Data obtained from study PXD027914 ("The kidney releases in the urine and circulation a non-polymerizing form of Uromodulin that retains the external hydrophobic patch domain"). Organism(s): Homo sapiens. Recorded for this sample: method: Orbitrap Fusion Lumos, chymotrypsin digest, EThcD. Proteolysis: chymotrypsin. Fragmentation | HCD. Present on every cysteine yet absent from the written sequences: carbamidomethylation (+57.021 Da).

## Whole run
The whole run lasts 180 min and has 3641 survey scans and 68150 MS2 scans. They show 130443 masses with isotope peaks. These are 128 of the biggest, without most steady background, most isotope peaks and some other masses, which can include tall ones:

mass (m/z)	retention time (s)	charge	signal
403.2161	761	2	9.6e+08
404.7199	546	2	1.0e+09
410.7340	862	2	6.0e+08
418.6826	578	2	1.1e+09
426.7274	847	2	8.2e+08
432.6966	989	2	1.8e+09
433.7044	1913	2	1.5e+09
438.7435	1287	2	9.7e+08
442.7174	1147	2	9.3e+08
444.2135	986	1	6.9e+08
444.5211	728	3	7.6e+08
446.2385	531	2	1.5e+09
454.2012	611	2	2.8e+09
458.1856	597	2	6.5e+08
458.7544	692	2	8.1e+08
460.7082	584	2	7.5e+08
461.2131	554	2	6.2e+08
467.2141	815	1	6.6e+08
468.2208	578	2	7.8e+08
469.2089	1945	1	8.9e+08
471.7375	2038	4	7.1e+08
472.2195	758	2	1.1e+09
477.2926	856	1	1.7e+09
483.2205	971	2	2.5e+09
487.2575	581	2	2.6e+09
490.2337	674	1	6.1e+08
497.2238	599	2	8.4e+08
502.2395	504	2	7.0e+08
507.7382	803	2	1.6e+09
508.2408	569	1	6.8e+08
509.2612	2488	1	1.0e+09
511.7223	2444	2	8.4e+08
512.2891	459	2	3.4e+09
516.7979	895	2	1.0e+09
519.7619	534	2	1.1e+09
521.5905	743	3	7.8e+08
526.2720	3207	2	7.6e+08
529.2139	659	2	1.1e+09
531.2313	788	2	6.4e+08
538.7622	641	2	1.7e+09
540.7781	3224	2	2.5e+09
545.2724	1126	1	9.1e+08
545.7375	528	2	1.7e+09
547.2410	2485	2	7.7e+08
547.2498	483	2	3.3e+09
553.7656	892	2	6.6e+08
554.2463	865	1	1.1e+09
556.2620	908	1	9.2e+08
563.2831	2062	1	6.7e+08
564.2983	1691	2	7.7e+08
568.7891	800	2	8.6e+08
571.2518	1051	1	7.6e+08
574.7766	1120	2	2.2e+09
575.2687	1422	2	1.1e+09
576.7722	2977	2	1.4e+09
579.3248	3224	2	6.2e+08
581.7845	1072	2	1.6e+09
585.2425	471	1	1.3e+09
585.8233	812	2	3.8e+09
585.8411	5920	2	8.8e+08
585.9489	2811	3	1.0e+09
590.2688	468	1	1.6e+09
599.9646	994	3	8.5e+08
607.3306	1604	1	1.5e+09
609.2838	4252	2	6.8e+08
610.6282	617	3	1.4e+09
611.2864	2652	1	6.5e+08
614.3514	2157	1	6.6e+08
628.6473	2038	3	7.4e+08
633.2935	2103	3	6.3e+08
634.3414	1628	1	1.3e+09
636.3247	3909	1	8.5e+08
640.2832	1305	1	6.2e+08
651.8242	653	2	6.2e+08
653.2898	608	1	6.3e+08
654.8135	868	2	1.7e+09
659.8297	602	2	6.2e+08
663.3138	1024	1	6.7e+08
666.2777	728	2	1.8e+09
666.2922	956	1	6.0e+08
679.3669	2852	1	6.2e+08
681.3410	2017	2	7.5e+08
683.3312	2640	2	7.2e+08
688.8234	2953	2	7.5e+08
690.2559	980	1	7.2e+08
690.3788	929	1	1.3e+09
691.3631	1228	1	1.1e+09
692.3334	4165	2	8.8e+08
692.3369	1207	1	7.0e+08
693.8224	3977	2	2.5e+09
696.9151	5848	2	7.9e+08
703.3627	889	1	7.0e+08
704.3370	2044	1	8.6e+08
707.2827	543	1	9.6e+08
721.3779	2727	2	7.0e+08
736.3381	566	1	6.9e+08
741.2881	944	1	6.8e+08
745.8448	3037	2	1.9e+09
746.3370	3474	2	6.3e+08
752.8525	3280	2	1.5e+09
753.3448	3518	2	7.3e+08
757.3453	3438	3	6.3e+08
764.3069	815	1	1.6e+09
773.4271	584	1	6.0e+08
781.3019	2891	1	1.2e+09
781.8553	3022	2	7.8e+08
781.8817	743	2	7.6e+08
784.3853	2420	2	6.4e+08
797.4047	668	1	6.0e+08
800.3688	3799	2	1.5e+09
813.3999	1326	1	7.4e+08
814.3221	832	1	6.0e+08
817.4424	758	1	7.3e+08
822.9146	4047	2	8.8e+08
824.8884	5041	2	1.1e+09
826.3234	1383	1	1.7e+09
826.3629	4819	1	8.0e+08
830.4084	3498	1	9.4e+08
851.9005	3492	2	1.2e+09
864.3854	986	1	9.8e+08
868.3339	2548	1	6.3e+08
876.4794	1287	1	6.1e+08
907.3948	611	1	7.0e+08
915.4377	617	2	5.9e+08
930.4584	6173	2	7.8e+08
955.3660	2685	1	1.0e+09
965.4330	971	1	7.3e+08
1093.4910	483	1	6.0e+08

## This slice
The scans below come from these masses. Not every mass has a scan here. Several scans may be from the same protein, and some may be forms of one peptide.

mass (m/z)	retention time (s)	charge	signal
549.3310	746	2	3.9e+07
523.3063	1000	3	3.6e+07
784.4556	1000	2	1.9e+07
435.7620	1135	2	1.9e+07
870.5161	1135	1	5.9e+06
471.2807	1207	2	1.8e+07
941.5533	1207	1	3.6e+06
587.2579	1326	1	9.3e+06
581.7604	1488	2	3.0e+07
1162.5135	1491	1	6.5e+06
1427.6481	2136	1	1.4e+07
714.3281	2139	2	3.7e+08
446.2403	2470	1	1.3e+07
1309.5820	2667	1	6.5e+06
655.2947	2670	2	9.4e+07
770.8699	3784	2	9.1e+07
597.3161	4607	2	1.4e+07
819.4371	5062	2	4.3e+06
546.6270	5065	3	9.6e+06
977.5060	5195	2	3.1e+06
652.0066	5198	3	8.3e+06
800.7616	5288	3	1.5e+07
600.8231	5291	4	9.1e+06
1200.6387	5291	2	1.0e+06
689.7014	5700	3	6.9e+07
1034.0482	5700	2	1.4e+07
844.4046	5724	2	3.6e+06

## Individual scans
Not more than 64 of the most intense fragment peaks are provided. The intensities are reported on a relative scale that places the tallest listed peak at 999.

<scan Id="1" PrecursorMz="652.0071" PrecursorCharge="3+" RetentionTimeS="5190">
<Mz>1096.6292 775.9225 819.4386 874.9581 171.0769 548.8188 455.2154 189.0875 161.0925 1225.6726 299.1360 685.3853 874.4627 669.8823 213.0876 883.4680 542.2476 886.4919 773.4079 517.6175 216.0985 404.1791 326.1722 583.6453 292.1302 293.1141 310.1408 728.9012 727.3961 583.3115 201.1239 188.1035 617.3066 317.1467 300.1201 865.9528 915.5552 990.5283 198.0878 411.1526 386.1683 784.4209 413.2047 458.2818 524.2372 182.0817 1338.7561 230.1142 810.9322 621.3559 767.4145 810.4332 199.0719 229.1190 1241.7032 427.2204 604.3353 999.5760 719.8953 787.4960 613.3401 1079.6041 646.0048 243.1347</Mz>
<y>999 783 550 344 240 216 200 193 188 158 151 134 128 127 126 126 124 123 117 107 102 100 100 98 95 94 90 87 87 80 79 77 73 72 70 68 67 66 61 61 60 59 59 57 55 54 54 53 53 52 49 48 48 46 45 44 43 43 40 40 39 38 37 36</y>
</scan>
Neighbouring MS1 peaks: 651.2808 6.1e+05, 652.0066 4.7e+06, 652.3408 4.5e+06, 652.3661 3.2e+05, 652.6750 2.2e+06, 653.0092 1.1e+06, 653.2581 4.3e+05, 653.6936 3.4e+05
Top candidate: STQSPDLEPILRHGIQY
Confidence: 99%
From: Kininogen-1 (KNG1, P01042)
Fragment annotation: {"1096.6292": "y9", "775.9225": "y13^2", "819.4386": "y14^2", "874.9581": "y15-NH3^2", "171.0769": "b2-H2O", "548.8188": "y9^2", "455.2154": "int PDLE", "189.0875": "b2", "161.0925": "a2", "1225.6726": "y10", "299.1360": "b3-H2O", "874.4627": "y15-H2O^2", "669.8823": "y11^2", "213.0876": "int PD", "883.4680": "y15^2", "886.4919": "y7", "773.4079": "y6", "216.0985": "int QS", "404.1791": "b4", "326.1722": "int PDL", "292.1302": "y2-H2O", "293.1141": "y2-NH3", "310.1408": "y2", "727.3961": "y12^2", "201.1239": "int DL-CO", "188.1035": "int QS-CO", "617.3066": "y5", "317.1467": "b3", "300.1201": "b3-NH3", "198.0878": "int QS-H2O", "386.1683": "b4-H2O", "413.2047": "int SPDL", "182.0817": "y1", "1338.7561": "y11", "230.1142": "int TQ", "810.9322": "y14-NH3^2", "767.4145": "y13-NH3^2", "810.4332": "y14-H2O^2", "229.1190": "int DL", "604.3353": "y10-H2O^2", "999.5760": "y8", "613.3401": "y10^2", "1079.6041": "y9-NH3", "646.0048": "precursor-H2O^3", "243.1347": "int LE"}

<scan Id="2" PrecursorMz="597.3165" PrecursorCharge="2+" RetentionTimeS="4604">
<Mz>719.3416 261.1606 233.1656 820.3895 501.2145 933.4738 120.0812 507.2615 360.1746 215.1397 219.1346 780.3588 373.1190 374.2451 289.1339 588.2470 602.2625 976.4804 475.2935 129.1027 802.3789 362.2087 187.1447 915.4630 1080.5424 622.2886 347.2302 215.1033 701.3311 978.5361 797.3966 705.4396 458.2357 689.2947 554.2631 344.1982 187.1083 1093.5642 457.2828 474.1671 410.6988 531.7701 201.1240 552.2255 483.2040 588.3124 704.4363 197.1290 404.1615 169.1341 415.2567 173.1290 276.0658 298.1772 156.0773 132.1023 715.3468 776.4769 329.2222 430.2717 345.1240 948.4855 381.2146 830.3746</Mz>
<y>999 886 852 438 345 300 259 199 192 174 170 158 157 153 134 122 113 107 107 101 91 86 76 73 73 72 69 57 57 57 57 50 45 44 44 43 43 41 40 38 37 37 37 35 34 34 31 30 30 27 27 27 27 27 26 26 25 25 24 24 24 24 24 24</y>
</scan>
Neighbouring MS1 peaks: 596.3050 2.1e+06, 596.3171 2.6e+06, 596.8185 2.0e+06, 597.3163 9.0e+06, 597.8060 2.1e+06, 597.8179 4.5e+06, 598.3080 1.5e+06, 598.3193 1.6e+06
Top candidate: LFLTPDCKSL
Confidence: 99%
From: Kininogen-1 (KNG1, P01042)
Fragment annotation: {"719.3416": "y6", "261.1606": "b2", "233.1656": "a2", "820.3895": "y7", "501.2145": "int PDCK", "933.4738": "y8", "120.0812": "imm. F", "507.2615": "y4", "360.1746": "y6^2", "215.1397": "int LT", "219.1346": "y2", "373.1190": "int PDC", "374.2451": "b3", "289.1339": "int CK", "588.2470": "int PDCKS", "475.2935": "b4", "802.3789": "y7-H2O", "362.2087": "int FLT", "187.1447": "int LT-CO", "915.4630": "y8-H2O", "1080.5424": "y9", "622.2886": "y5", "347.2302": "y3", "701.3311": "y6-H2O", "458.2357": "y8-H2O^2", "344.1982": "int FLT-H2O", "457.2828": "b4-H2O", "474.1671": "int TPDC", "410.6988": "y7^2", "531.7701": "b9^2", "201.1240": "y2-H2O", "588.3124": "precursor-H2O^2", "197.1290": "int LT-H2O", "404.1615": "int DCK", "276.0658": "int DC", "132.1023": "y1", "329.2222": "y3-H2O"}

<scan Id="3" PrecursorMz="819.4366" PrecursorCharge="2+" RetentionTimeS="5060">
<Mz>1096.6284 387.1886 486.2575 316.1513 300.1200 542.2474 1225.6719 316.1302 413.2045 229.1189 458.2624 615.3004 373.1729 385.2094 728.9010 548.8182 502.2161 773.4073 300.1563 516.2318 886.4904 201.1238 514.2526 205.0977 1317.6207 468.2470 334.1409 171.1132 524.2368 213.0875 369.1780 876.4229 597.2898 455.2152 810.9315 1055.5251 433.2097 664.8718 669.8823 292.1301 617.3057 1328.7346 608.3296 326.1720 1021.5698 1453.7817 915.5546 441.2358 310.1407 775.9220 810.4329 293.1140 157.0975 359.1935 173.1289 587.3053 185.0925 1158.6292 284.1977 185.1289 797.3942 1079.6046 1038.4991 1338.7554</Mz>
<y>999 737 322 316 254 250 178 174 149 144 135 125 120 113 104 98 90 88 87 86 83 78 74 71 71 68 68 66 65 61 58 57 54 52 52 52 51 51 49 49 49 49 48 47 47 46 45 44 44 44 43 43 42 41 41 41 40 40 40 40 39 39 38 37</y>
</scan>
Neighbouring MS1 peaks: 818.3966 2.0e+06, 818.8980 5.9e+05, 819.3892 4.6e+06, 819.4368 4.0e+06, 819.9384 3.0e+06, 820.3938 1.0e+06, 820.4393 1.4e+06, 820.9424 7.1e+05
Against scan 1, this peptide measures about 316.14 Da lighter. The peaks in common include scan 1's y6, y7, y9, y9^2, y10, y11, y11^2 and y13^2.
Top candidate: SPDLEPILRHGIQY
Confidence: 99%
From: Kininogen-1 (KNG1, P01042)
Fragment annotation: {"1096.6284": "y9", "300.1200": "b3", "542.2474": "b5", "1225.6719": "y10", "413.2045": "b4", "229.1189": "int DL", "385.2094": "a4", "728.9010": "b13^2", "548.8182": "y9^2", "773.4073": "y6", "886.4904": "y7", "201.1238": "int DL-CO", "514.2526": "a5", "171.1132": "int GI", "524.2368": "b5-H2O", "213.0875": "int PD", "455.2152": "int PDLE", "810.9315": "precursor-NH3^2", "664.8718": "b12^2", "669.8823": "y11^2", "292.1301": "y2-H2O", "617.3057": "y5", "1328.7346": "b12", "608.3296": "b11^2", "326.1720": "int PDL", "1021.5698": "b9", "1453.7817": "y12", "310.1407": "y2", "775.9220": "y13^2", "810.4329": "precursor-H2O^2", "293.1140": "y2-NH3", "157.0975": "a2", "185.0925": "b2", "1158.6292": "b10", "1079.6046": "y9-NH3", "1338.7554": "y11"}

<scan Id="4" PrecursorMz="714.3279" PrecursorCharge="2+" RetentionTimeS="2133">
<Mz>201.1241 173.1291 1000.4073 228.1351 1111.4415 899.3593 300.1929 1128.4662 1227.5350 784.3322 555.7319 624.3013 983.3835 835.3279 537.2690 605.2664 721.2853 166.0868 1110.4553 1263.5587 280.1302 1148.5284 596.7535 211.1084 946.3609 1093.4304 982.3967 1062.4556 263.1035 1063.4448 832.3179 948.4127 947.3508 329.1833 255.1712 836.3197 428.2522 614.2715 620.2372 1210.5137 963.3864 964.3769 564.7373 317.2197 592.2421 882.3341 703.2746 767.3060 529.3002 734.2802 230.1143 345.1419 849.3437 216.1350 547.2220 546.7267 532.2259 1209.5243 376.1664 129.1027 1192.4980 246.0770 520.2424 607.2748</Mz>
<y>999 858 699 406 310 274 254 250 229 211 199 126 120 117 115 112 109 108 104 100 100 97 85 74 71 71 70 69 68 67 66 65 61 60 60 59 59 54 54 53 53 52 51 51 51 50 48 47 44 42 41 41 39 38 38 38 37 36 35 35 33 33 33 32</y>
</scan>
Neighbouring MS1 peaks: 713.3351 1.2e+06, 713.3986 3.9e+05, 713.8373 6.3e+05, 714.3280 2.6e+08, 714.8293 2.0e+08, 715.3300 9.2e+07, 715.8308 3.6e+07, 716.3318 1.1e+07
Top candidate: SIVQTN(+0.98)CSKENF
Confidence: 99%
From: Kininogen-1 (KNG1, P01042)
Fragment annotation: {"201.1241": "b2", "173.1291": "a2", "1000.4073": "y8", "228.1351": "int VQ", "1111.4415": "y9-NH3", "899.3593": "y7", "300.1929": "b3", "1128.4662": "y9", "1227.5350": "y10", "784.3322": "y6", "555.7319": "y9-H2O^2", "624.3013": "y5", "983.3835": "y8-NH3", "537.2690": "y4", "605.2664": "y10-H2O^2", "166.0868": "y1", "1110.4553": "y9-H2O", "280.1302": "y2", "1148.5284": "b10", "982.3967": "y8-H2O", "263.1035": "y2-NH3", "329.1833": "int VQT", "428.2522": "b4", "614.2715": "y10^2", "1210.5137": "y10-NH3", "564.7373": "y9^2", "882.3341": "y7-NH3", "767.3060": "y6-NH3", "529.3002": "b5", "230.1143": "int QT", "345.1419": "int QTN(+0.98)", "216.1350": "int SK", "1209.5243": "y10-H2O", "376.1664": "int CSK", "520.2424": "y4-NH3", "607.2748": "y5-NH3"}

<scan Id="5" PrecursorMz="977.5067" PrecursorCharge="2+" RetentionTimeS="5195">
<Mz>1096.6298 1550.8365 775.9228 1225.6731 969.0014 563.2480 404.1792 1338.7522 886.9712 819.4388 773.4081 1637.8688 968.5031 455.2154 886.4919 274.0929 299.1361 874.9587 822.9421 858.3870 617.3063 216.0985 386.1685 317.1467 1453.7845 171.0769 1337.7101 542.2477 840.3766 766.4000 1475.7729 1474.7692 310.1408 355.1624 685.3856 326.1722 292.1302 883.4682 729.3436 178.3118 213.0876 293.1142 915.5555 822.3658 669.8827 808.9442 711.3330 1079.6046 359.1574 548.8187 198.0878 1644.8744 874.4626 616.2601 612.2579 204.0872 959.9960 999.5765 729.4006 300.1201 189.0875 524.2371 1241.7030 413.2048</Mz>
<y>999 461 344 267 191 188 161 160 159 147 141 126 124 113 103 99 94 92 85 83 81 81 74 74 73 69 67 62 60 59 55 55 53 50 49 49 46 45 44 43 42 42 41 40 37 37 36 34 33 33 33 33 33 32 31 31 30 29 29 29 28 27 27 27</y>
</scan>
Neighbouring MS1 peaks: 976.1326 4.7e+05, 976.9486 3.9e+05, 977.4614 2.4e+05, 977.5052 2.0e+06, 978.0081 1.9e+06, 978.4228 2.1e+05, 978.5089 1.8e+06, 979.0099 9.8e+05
Same neutral mass as scan 1, at another charge and at about the same time. The peaks in common include that scan's y9, y9^2, y10, y11, y11^2, y13^2, y14^2 and y15^2.
Top candidate: STQSPDLEPILRHGIQY
Confidence: 99%
From: Kininogen-1 (KNG1, P01042)
Fragment annotation: {"1096.6298": "y9", "1550.8365": "y13", "775.9228": "y13^2", "1225.6731": "y10", "969.0014": "precursor-NH3^2", "404.1792": "b4", "1338.7522": "y11", "886.9712": "b16^2", "819.4388": "y14^2", "773.4081": "y6", "1637.8688": "y14", "968.5031": "precursor-H2O^2", "455.2154": "int PDLE", "886.4919": "y7", "299.1361": "b3-H2O", "874.9587": "y15-NH3^2", "822.9421": "b15^2", "858.3870": "b8", "617.3063": "y5", "216.0985": "int QS", "386.1685": "b4-H2O", "317.1467": "b3", "1453.7845": "y12", "171.0769": "b2-H2O", "1337.7101": "b12", "840.3766": "b8-H2O", "766.4000": "b14^2", "1475.7729": "b13 iso1", "1474.7692": "b13", "310.1408": "y2", "326.1722": "int PDL", "292.1302": "y2-H2O", "883.4682": "y15^2", "729.3436": "b7", "213.0876": "int PD", "293.1142": "y2-NH3", "669.8827": "y11^2", "711.3330": "b7-H2O", "1079.6046": "y9-NH3", "548.8187": "y9^2", "198.0878": "int QS-H2O", "1644.8744": "b15", "874.4626": "y15-H2O^2", "616.2601": "b6", "999.5765": "y8", "300.1201": "b3-NH3", "189.0875": "b2", "413.2048": "int SPDL"}

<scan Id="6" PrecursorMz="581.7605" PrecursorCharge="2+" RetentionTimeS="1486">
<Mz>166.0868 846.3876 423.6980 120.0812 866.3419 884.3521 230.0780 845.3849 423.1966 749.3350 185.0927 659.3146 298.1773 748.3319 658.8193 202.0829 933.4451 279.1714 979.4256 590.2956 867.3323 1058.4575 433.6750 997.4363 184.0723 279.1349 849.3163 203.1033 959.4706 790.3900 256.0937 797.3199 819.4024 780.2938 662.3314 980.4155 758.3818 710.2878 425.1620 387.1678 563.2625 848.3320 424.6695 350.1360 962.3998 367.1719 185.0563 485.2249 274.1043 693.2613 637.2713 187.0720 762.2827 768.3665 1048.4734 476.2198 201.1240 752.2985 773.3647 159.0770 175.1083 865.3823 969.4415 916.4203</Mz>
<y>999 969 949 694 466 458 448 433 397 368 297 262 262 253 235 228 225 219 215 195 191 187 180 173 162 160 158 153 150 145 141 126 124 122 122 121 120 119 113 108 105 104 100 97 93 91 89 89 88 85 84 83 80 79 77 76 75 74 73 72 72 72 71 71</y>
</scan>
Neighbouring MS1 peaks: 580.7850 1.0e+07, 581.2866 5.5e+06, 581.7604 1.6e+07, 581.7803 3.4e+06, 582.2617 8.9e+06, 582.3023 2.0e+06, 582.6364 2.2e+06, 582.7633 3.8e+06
Top candidate: NN(+0.98)NTQHSSLF
Confidence: 95%
From: Kininogen-1 (KNG1, P01042)
Fragment annotation: {"166.0868": "y1", "120.0812": "imm. F", "866.3419": "b8-H2O", "884.3521": "b8", "230.0780": "b2", "202.0829": "a2", "933.4451": "y8", "279.1714": "y2", "979.4256": "b9-H2O", "590.2956": "y5", "867.3323": "b8-NH3", "433.6750": "b8-H2O^2", "997.4363": "b9", "797.3199": "b7", "819.4024": "y7", "780.2938": "b7-NH3", "980.4155": "b9-NH3", "710.2878": "b6", "367.1719": "int TQH", "693.2613": "b6-NH3", "1048.4734": "y9", "201.1240": "int SL", "969.4415": "a9", "916.4203": "y8-NH3"}

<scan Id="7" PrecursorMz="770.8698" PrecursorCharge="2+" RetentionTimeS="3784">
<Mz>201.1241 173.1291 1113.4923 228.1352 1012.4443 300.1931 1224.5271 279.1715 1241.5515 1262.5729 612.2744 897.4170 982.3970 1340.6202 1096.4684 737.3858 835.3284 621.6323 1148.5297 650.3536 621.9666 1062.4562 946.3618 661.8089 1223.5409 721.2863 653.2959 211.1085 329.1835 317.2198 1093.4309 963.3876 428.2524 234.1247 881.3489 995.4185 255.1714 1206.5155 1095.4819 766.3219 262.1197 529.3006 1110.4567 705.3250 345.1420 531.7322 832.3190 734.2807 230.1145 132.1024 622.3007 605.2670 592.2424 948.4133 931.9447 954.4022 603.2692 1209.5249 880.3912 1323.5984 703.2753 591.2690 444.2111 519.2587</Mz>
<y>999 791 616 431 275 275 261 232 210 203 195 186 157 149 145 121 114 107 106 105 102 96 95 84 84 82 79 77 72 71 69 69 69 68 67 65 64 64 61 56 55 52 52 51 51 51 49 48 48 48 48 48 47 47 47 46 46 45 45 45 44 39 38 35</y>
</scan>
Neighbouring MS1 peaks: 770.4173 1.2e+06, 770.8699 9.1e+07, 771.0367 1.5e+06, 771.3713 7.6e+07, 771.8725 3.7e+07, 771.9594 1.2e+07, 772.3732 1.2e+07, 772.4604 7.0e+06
Compared with scan 4, this peptide measures about 113.08 Da heavier. Recurring here: scan 4's b2, b3, b4, b5 and b10. Moved by the same mass: that scan's y1 to 279.1715 (y2 here), y4 to 650.3536 (y5 here), y5 to 737.3858 (y6 here), y6 to 897.4170 (y7 here), y7 to 1012.4443 (y8 here).
Top candidate: SIVQTN(+0.98)CSKENFL
Confidence: 99%
From: Kininogen-1 (KNG1, P01042)
Fragment annotation: {"201.1241": "b2", "173.1291": "a2", "1113.4923": "y9", "228.1352": "int VQ", "1012.4443": "y8", "300.1931": "b3", "1224.5271": "y10-NH3", "279.1715": "y2", "1241.5515": "y10", "1262.5729": "b11", "612.2744": "y10-H2O^2", "897.4170": "y7", "1340.6202": "y11", "1096.4684": "y9-NH3", "737.3858": "y6", "1148.5297": "b10", "650.3536": "y5", "661.8089": "y11-H2O^2", "1223.5409": "y10-H2O", "329.1835": "int VQT", "428.2524": "b4", "234.1247": "int NF-CO", "995.4185": "y8-NH3", "1095.4819": "y9-H2O", "262.1197": "int NF", "529.3006": "b5", "705.3250": "b12^2", "345.1420": "int QTN(+0.98)", "230.1145": "int QT", "132.1024": "y1", "880.3912": "y7-NH3", "1323.5984": "y11-NH3", "444.2111": "int VQTN(+0.98)", "519.2587": "int KENF"}

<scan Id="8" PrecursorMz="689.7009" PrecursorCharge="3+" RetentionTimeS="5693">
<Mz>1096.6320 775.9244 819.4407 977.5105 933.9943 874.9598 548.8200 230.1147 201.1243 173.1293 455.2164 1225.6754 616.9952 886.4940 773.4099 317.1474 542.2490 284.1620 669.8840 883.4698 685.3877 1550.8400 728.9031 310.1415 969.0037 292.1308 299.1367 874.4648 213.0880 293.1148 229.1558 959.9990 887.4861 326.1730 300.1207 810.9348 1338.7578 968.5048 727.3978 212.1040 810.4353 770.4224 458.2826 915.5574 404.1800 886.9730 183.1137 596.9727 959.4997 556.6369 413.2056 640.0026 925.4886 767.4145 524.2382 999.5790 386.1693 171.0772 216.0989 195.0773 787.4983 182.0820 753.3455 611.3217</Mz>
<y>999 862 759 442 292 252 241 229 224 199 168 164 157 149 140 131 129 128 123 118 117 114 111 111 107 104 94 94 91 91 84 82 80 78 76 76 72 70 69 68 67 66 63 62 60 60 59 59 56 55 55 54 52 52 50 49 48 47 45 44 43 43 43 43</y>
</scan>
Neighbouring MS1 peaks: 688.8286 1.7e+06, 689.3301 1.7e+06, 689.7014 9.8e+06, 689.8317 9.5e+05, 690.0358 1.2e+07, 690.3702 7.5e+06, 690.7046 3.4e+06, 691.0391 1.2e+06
Against scan 1, this peptide measures about 113.08 Da heavier. Recurring here: that scan's y9^2, y10, y11, y11^2, y12^2, y13^2, y14^2 and y15^2.
Top candidate: ISTQSPDLEPILRHGIQY
Confidence: 99%
From: Kininogen-1 (KNG1, P01042)
Fragment annotation: {"1096.6320": "y9", "775.9244": "y13^2", "819.4407": "y14^2", "977.5105": "y17^2", "933.9943": "y16^2", "874.9598": "y15-NH3^2", "548.8200": "y9^2", "230.1147": "int TQ", "201.1243": "b2", "173.1293": "a2", "455.2164": "int PDLE", "1225.6754": "y10", "886.4940": "y7", "773.4099": "y6", "317.1474": "int STQ", "284.1620": "b3-H2O", "669.8840": "y11^2", "883.4698": "y15^2", "1550.8400": "y13", "310.1415": "y2", "969.0037": "y17-NH3^2", "292.1308": "y2-H2O", "299.1367": "int STQ-H2O", "874.4648": "y15-H2O^2", "213.0880": "int PD", "293.1148": "y2-NH3", "326.1730": "int PDL", "300.1207": "int SPD", "810.9348": "y14-NH3^2", "1338.7578": "y11", "968.5048": "y17-H2O^2", "727.3978": "y12^2", "212.1040": "int TQ-H2O", "810.4353": "y14-H2O^2", "404.1800": "int STQS", "183.1137": "b2-H2O", "413.2056": "b4-NH3", "925.4886": "y16-NH3^2", "767.4145": "y13-NH3^2", "999.5790": "y8", "216.0989": "int QS", "182.0820": "y1"}

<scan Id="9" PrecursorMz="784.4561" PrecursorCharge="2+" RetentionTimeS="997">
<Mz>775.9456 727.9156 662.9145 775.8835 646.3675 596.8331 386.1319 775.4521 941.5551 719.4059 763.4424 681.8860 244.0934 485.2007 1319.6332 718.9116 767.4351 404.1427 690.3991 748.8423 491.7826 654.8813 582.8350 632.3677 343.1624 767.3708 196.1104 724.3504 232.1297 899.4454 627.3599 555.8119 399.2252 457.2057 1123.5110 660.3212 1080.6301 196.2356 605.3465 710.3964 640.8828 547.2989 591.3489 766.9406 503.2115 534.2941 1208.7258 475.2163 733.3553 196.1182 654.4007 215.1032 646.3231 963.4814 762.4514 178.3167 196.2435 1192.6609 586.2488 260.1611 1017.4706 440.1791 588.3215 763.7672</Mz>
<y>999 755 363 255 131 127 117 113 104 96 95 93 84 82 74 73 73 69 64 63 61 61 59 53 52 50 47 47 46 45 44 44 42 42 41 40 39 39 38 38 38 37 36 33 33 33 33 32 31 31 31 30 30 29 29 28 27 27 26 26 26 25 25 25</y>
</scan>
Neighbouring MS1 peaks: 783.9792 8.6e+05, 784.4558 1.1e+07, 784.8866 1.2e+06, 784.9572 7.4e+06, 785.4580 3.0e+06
Top candidate: NEVKRAQRQVVAGL
Confidence: 99%
From: Kininogen-1 (KNG1, P01042)
Fragment annotation: {"775.9456": "precursor-NH3^2", "662.9145": "y12^2", "646.3675": "b11-NH3^2", "596.8331": "b10-NH3^2", "775.4521": "precursor-H2O^2", "941.5551": "y9", "681.8860": "b12-NH3^2", "244.0934": "b2", "718.9116": "b13^2", "690.3991": "b12^2", "491.7826": "b8^2", "654.8813": "b11^2", "343.1624": "b3", "627.3599": "b5", "555.8119": "b9^2", "1080.6301": "y10-NH3", "605.3465": "b10^2", "710.3964": "b13-NH3^2", "547.2989": "b9-NH3^2", "1208.7258": "y11-NH3", "654.4007": "y12-NH3^2", "1192.6609": "b10-NH3", "260.1611": "y3"}

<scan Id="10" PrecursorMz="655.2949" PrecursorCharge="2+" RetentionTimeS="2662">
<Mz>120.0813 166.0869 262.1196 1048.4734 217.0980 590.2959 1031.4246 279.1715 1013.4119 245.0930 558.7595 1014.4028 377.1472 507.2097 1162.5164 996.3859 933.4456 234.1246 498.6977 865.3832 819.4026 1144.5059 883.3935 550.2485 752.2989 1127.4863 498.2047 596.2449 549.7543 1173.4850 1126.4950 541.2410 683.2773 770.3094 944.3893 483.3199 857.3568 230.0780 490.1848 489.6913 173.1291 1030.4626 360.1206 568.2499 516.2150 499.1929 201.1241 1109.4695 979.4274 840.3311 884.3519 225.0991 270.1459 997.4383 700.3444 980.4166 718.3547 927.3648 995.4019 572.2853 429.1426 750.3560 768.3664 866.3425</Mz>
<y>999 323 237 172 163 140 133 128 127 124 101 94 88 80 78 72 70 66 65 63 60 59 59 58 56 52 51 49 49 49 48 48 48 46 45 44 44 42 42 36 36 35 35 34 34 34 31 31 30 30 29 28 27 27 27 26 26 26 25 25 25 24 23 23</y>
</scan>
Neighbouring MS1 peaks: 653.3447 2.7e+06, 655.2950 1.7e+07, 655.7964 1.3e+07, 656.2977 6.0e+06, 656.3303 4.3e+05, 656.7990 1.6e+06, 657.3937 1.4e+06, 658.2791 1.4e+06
Compared with scan 6, this peptide measures about 147.07 Da heavier. Recurring here: that scan's y1, y2, y5, y7, y8 and y9. Shifted by that mass: that scan's b2 to 377.1472 (b3 here), b6 to 857.3568 (b7 here), b7 to 944.3893 (b8 here), b8 to 1031.4246 (b9 here), b9 to 1144.5059 (b10 here).
Top candidate: FNN(+0.98)NTQHSSLF
Confidence: 99%
From: Kininogen-1 (KNG1, P01042)
Fragment annotation: {"120.0813": "imm. F", "166.0869": "y1", "262.1196": "b2", "1048.4734": "y9", "590.2959": "y5", "1031.4246": "b9", "279.1715": "y2", "1013.4119": "b9-H2O", "245.0930": "b2-NH3", "1014.4028": "b9-NH3", "377.1472": "b3", "507.2097": "b9-H2O^2", "1162.5164": "y10", "933.4456": "y8", "234.1246": "a2", "819.4026": "y7", "1144.5059": "b10", "1127.4863": "b10-NH3", "1126.4950": "b10-H2O", "944.3893": "b8", "857.3568": "b7", "230.0780": "int NN(+0.98)", "173.1291": "int SL-CO", "1030.4626": "y9-H2O", "360.1206": "b3-NH3", "516.2150": "b9^2", "201.1241": "int SL", "840.3311": "b7-NH3", "225.0991": "int HS", "700.3444": "y6-H2O", "718.3547": "y6", "927.3648": "b8-NH3", "572.2853": "y5-H2O"}

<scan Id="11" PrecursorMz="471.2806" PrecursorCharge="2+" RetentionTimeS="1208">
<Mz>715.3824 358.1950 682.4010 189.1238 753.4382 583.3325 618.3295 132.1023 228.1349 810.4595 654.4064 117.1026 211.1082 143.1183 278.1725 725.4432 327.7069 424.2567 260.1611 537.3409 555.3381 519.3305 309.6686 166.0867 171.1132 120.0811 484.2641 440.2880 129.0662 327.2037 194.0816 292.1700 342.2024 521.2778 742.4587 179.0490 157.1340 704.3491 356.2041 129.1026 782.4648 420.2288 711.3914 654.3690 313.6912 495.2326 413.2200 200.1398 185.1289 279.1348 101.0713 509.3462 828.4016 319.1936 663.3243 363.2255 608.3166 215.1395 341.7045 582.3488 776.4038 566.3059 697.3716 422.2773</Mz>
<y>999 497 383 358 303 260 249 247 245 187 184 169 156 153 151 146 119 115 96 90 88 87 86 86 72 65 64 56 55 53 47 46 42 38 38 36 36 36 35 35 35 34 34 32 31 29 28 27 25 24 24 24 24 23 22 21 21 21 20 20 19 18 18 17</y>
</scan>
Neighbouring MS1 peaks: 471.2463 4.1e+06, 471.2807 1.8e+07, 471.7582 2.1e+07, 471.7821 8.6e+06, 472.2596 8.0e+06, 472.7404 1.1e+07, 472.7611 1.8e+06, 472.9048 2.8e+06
Against scan 9, this peptide measures about 626.35 Da lighter. Shared peaks include that scan's y3. Moved by the same mass, divided by the ion's charge: that scan's b10^2 to 292.1700 (b5^2 here), b11^2 to 341.7045 (b6^2 here).
Top candidate: AQRQVVAGL
Confidence: 99%
From: Kininogen-1 (KNG1, P01042)
Fragment annotation: {"682.4010": "b6", "189.1238": "y2", "753.4382": "b7", "583.3325": "b5", "132.1023": "y1", "228.1349": "int VAG", "810.4595": "b8", "654.4064": "a6", "725.4432": "a7", "260.1611": "y3", "555.3381": "a5", "171.1132": "y2-H2O", "484.2641": "b4", "327.2037": "int QVV", "292.1700": "b5^2", "742.4587": "y7", "356.2041": "b3", "782.4648": "a8", "101.0713": "imm. Q", "341.7045": "b6^2", "566.3059": "b5-NH3"}

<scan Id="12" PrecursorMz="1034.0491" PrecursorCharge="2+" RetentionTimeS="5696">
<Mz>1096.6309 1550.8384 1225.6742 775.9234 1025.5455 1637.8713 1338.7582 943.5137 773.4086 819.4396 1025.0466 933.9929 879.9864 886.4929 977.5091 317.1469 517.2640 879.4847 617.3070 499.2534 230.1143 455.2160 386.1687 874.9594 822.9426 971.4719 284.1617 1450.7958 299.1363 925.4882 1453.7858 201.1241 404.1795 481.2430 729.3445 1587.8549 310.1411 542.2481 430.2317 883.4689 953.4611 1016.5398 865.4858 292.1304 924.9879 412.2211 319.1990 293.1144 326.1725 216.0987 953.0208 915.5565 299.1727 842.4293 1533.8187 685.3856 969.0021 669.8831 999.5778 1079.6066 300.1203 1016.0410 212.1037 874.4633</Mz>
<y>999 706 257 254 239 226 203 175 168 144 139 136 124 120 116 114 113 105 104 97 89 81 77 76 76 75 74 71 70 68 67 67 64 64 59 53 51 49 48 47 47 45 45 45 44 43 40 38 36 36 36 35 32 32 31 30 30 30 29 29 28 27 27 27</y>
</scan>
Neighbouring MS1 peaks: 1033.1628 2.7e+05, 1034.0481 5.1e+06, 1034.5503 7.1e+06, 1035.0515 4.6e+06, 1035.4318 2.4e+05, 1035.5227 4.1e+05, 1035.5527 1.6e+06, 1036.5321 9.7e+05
Same neutral mass as scan 8, at another charge and at about the same time. Shared peaks include that scan's y11, y11^2, y13, y13^2, y14^2, y15^2, y16^2 and y17^2.
Top candidate: ISTQSPDLEPILRHGIQY
Confidence: 99%
From: Kininogen-1 (KNG1, P01042)
Fragment annotation: {"1096.6309": "y9", "1550.8384": "y13", "1225.6742": "y10", "775.9234": "y13^2", "1025.5455": "precursor-NH3^2", "1637.8713": "y14", "1338.7582": "y11", "943.5137": "b17^2", "773.4086": "y6", "819.4396": "y14^2", "1025.0466": "precursor-H2O^2", "933.9929": "y16^2", "879.9864": "b16^2 iso1", "886.4929": "y7", "977.5091": "y17^2", "317.1469": "int STQ", "517.2640": "b5", "879.4847": "b16^2", "617.3070": "y5", "499.2534": "b5-H2O", "230.1143": "int TQ", "455.2160": "int PDLE", "874.9594": "y15-NH3^2", "822.9426": "b15^2", "971.4719": "b9", "284.1617": "b3-H2O", "1450.7958": "b13", "299.1363": "int STQ-H2O", "925.4882": "y16-NH3^2", "1453.7858": "y12", "201.1241": "b2", "404.1795": "int STQS", "729.3445": "b7", "1587.8549": "b14", "310.1411": "y2", "430.2317": "b4", "883.4689": "y15^2", "953.4611": "b9-H2O", "292.1304": "y2-H2O", "924.9879": "y16-H2O^2", "412.2211": "b4-H2O", "293.1144": "y2-NH3", "326.1725": "int PDL", "216.0987": "int QS", "299.1727": "int GIQ", "842.4293": "b8", "1533.8187": "y13-NH3", "969.0021": "y17-NH3^2", "669.8831": "y11^2", "999.5778": "y8", "1079.6066": "y9-NH3", "300.1203": "int SPD", "212.1037": "int TQ-H2O", "874.4633": "y15-H2O^2"}

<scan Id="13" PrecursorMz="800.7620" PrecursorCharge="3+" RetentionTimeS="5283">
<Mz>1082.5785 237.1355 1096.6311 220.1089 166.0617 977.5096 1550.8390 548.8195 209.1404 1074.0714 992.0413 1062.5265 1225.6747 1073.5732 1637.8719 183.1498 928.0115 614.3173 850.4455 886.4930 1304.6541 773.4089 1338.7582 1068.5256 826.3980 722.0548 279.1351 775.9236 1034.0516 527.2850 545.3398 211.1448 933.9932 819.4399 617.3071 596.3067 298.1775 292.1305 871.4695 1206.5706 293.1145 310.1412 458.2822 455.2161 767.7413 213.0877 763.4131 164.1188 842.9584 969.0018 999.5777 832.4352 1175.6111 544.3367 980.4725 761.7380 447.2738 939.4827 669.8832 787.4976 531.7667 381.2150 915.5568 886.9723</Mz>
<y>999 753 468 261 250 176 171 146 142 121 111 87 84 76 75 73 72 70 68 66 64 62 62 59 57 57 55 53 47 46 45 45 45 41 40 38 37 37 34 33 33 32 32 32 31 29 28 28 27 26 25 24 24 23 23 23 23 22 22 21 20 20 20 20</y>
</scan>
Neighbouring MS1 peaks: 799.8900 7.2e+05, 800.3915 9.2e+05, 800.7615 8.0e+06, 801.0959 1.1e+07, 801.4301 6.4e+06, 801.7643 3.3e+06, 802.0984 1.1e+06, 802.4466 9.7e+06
Against scan 12, the neutral mass is about 333.18 Da heavier. The peaks in common include that scan's y11, y11^2, y13, y13^2, y14, y14^2, y16^2 and y17^2. Shifted by that mass: scan 12's b4 to 763.4131 (b7 here), b5 to 850.4455 (b8 here), b7 to 1062.5265 (b10 here), b8 to 1175.6111 (b11 here), b9 to 1304.6541 (b12 here).
Top candidate: VHPISTQSPDLEPILRHGIQY
Confidence: 99%
From: Kininogen-1 (KNG1, P01042)
Fragment annotation: {"1082.5785": "y19^2", "237.1355": "b2", "1096.6311": "y9", "977.5096": "y17^2", "1550.8390": "y13", "548.8195": "y9^2", "209.1404": "a2", "1074.0714": "y19-NH3^2", "1062.5265": "b10", "1225.6747": "y10", "1073.5732": "y19-H2O^2", "1637.8719": "y14", "183.1498": "int PI-CO", "614.3173": "int PISTQS", "850.4455": "b8", "886.4930": "y7", "1304.6541": "b12", "773.4089": "y6", "1338.7582": "y11", "722.0548": "y19^3", "775.9236": "y13^2", "1034.0516": "y18^2", "527.2850": "int PISTQ", "211.1448": "int PI", "933.9932": "y16^2", "819.4399": "y14^2", "617.3071": "y5", "298.1775": "int PIS", "292.1305": "y2-H2O", "293.1145": "y2-NH3", "310.1412": "y2", "455.2161": "int PDLE", "767.7413": "y20^3", "213.0877": "int PD", "763.4131": "b7", "969.0018": "y17-NH3^2", "999.5777": "y8", "832.4352": "b8-H2O", "1175.6111": "b11", "447.2738": "b4", "669.8832": "y11^2", "531.7667": "b10^2"}

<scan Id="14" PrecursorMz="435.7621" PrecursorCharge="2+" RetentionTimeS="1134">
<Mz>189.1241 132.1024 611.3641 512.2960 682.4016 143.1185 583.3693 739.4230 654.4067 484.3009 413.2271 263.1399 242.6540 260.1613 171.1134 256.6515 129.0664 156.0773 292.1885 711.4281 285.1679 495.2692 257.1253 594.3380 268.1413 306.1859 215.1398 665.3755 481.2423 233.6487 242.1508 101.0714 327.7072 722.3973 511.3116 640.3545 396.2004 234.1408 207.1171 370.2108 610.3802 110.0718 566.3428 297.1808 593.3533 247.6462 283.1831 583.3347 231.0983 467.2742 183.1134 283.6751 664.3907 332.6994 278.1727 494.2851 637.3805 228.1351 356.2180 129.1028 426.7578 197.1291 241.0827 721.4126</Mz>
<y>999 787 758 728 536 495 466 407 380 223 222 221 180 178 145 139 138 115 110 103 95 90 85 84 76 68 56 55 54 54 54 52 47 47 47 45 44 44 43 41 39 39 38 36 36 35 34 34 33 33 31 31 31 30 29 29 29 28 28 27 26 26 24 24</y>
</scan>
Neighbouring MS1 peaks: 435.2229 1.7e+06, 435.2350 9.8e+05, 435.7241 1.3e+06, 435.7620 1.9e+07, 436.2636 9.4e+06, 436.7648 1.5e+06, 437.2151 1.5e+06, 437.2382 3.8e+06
Against scan 11, the neutral mass is about 71.04 Da lighter. Recurring here: scan 11's y1, y2 and y3. Moved by the same mass, divided by the ion's charge: scan 11's b3 to 285.1679 (b2 here), b4 to 413.2271 (b3 here), b5 to 512.2960 (b4 here), b5^2 to 256.6515 (b4^2 here), b6 to 611.3641 (b5 here).
Top candidate: QRQVVAGL
Confidence: 99%
From: Kininogen-1 (KNG1, P01042)
Fragment annotation: {"189.1241": "y2", "132.1024": "y1", "611.3641": "b5", "512.2960": "b4", "682.4016": "b6", "583.3693": "a5", "739.4230": "b7", "654.4067": "a6", "484.3009": "a4", "413.2271": "b3", "260.1613": "y3", "171.1134": "y2-H2O", "256.6515": "b4^2", "129.0664": "int AG", "711.4281": "a7", "285.1679": "b2", "495.2692": "b4-NH3", "594.3380": "b5-NH3", "268.1413": "b2-NH3", "306.1859": "b5^2", "665.3755": "b6-NH3", "242.1508": "y3-H2O", "101.0714": "a1", "722.3973": "b7-NH3", "396.2004": "b3-NH3", "297.1808": "b5-H2O^2", "593.3533": "b5-H2O", "247.6462": "b4-H2O^2", "664.3907": "b6-H2O", "332.6994": "b6-H2O^2", "494.2851": "b4-H2O", "228.1351": "int QV", "426.7578": "precursor-H2O^2", "721.4126": "b7-H2O"}

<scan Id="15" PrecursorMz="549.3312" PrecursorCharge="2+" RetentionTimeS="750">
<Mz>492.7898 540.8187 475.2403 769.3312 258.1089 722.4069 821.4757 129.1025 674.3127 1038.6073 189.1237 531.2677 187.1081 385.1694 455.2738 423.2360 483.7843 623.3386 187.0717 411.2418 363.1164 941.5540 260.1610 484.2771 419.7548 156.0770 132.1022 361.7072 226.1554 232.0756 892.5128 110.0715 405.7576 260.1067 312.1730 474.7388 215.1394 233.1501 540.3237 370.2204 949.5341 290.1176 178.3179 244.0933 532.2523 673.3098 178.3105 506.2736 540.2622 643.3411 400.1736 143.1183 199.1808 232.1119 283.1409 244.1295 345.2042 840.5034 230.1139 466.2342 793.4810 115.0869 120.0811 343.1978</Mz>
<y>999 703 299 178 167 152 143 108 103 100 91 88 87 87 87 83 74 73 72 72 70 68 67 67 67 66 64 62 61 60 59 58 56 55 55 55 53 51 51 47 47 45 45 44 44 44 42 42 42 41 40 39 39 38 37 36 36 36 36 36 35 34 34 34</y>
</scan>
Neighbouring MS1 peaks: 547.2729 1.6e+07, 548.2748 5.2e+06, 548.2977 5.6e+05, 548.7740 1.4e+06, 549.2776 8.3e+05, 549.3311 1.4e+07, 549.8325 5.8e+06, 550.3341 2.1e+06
Relative to scan 11, the neutral mass is about 156.10 Da heavier. Shared peaks include that scan's y1, y2 and y3. Moved by the same mass, divided by the ion's charge: scan 11's b5^2 to 370.2204 (b6^2 here), b6^2 to 419.7548 (b7^2 here).
Top candidate: RAQRQVVAGL
Confidence: 99%
From: Kininogen-1 (KNG1, P01042)
Fragment annotation: {"540.8187": "precursor-NH3^2", "722.4069": "b6-NH3", "821.4757": "b7-NH3", "189.1237": "y2", "455.2738": "b8^2", "483.7843": "b9^2", "623.3386": "b5-NH3", "411.2418": "b7-NH3^2", "941.5540": "y9", "260.1610": "y3", "419.7548": "b7^2", "132.1022": "y1", "361.7072": "b6-NH3^2", "892.5128": "b8-NH3", "312.1730": "b5-NH3^2", "540.3237": "precursor-H2O^2", "370.2204": "b6^2", "949.5341": "b9-NH3"}

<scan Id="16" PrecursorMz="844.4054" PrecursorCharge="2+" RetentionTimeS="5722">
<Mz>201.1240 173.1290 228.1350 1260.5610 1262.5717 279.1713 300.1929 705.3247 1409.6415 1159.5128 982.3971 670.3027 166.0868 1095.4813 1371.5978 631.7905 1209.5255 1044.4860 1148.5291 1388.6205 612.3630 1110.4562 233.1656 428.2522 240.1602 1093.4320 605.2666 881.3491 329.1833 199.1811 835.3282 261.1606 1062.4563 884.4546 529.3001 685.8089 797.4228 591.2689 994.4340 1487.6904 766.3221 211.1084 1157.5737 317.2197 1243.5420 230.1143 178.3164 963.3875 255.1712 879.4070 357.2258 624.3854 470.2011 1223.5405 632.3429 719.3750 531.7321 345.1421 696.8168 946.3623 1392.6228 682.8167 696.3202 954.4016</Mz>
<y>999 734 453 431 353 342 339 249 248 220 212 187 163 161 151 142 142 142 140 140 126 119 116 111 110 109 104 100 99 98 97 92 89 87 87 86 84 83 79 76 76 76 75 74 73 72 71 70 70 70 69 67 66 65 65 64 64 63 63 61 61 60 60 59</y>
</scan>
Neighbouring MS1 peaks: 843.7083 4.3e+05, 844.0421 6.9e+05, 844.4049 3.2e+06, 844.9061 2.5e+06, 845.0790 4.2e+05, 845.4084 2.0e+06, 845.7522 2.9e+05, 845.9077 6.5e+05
Against scan 7, this peptide measures about 147.07 Da heavier. Shared peaks include that scan's b2, b3, b4, b5, b10, b11 and b12^2. Moved by the same mass: that scan's y1 to 279.1713 (y2 here), y5 to 797.4228 (y6 here), y6 to 884.4546 (y7 here), y7 to 1044.4860 (y8 here), y8 to 1159.5128 (y9 here).
Top candidate: SIVQTN(+0.98)CSKENFLF
Confidence: 99%
From: Kininogen-1 (KNG1, P01042)
Fragment annotation: {"201.1240": "b2", "173.1290": "a2", "228.1350": "int VQ", "1260.5610": "y10", "1262.5717": "b11", "279.1713": "y2", "300.1929": "b3", "705.3247": "b12^2", "1409.6415": "b12", "1159.5128": "y9", "166.0868": "y1", "1371.5978": "y11-NH3", "631.7905": "b11^2", "1044.4860": "y8", "1148.5291": "b10", "1388.6205": "y11", "428.2522": "b4", "329.1833": "int VQT", "261.1606": "y2-H2O", "884.4546": "y7", "529.3001": "b5", "685.8089": "y11-H2O^2", "797.4228": "y6", "1487.6904": "y12", "1243.5420": "y10-NH3", "230.1143": "int QT", "345.1421": "int QTN(+0.98)", "696.8168": "b12-NH3^2", "1392.6228": "b12-NH3", "696.3202": "b12-H2O^2"}

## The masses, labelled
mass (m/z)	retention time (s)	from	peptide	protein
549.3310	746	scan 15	RAQRQVVAGL	KNG1
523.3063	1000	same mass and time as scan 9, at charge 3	NEVKRAQRQVVAGL	KNG1
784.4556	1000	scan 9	NEVKRAQRQVVAGL	KNG1
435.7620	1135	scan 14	QRQVVAGL	KNG1
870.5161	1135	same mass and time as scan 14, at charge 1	QRQVVAGL	KNG1
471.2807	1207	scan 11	AQRQVVAGL	KNG1
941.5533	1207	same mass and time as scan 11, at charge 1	AQRQVVAGL	KNG1
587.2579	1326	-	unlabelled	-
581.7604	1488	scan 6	NN(+0.98)NTQHSSLF	KNG1
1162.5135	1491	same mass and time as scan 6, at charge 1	NN(+0.98)NTQHSSLF	KNG1
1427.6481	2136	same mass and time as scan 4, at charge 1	SIVQTN(+0.98)CSKENF	KNG1
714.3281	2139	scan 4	SIVQTN(+0.98)CSKENF	KNG1
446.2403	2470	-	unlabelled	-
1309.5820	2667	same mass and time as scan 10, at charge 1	FNN(+0.98)NTQHSSLF	KNG1
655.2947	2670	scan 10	FNN(+0.98)NTQHSSLF	KNG1
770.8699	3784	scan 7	SIVQTN(+0.98)CSKENFL	KNG1
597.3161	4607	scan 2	LFLTPDCKSL	KNG1
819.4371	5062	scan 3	SPDLEPILRHGIQY	KNG1
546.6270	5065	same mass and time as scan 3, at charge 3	SPDLEPILRHGIQY	KNG1
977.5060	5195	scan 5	STQSPDLEPILRHGIQY	KNG1
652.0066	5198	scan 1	STQSPDLEPILRHGIQY	KNG1
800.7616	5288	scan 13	VHPISTQSPDLEPILRHGIQY	KNG1
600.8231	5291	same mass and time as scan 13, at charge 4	VHPISTQSPDLEPILRHGIQY	KNG1
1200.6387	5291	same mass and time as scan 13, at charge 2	VHPISTQSPDLEPILRHGIQY	KNG1
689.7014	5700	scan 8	ISTQSPDLEPILRHGIQY	KNG1
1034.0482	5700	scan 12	ISTQSPDLEPILRHGIQY	KNG1
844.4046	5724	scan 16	SIVQTN(+0.98)CSKENFLF	KNG1

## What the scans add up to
- Scans 1, 2, 3, 4, 5, 6, 7, 8, 9, 10, 11, 12, 13, 14, 15 and 16: 14 peptides of Kininogen-1 (KNG1, P01042). These scans cover residues 146-177, 180-193 and 200-221 of its 644 residues.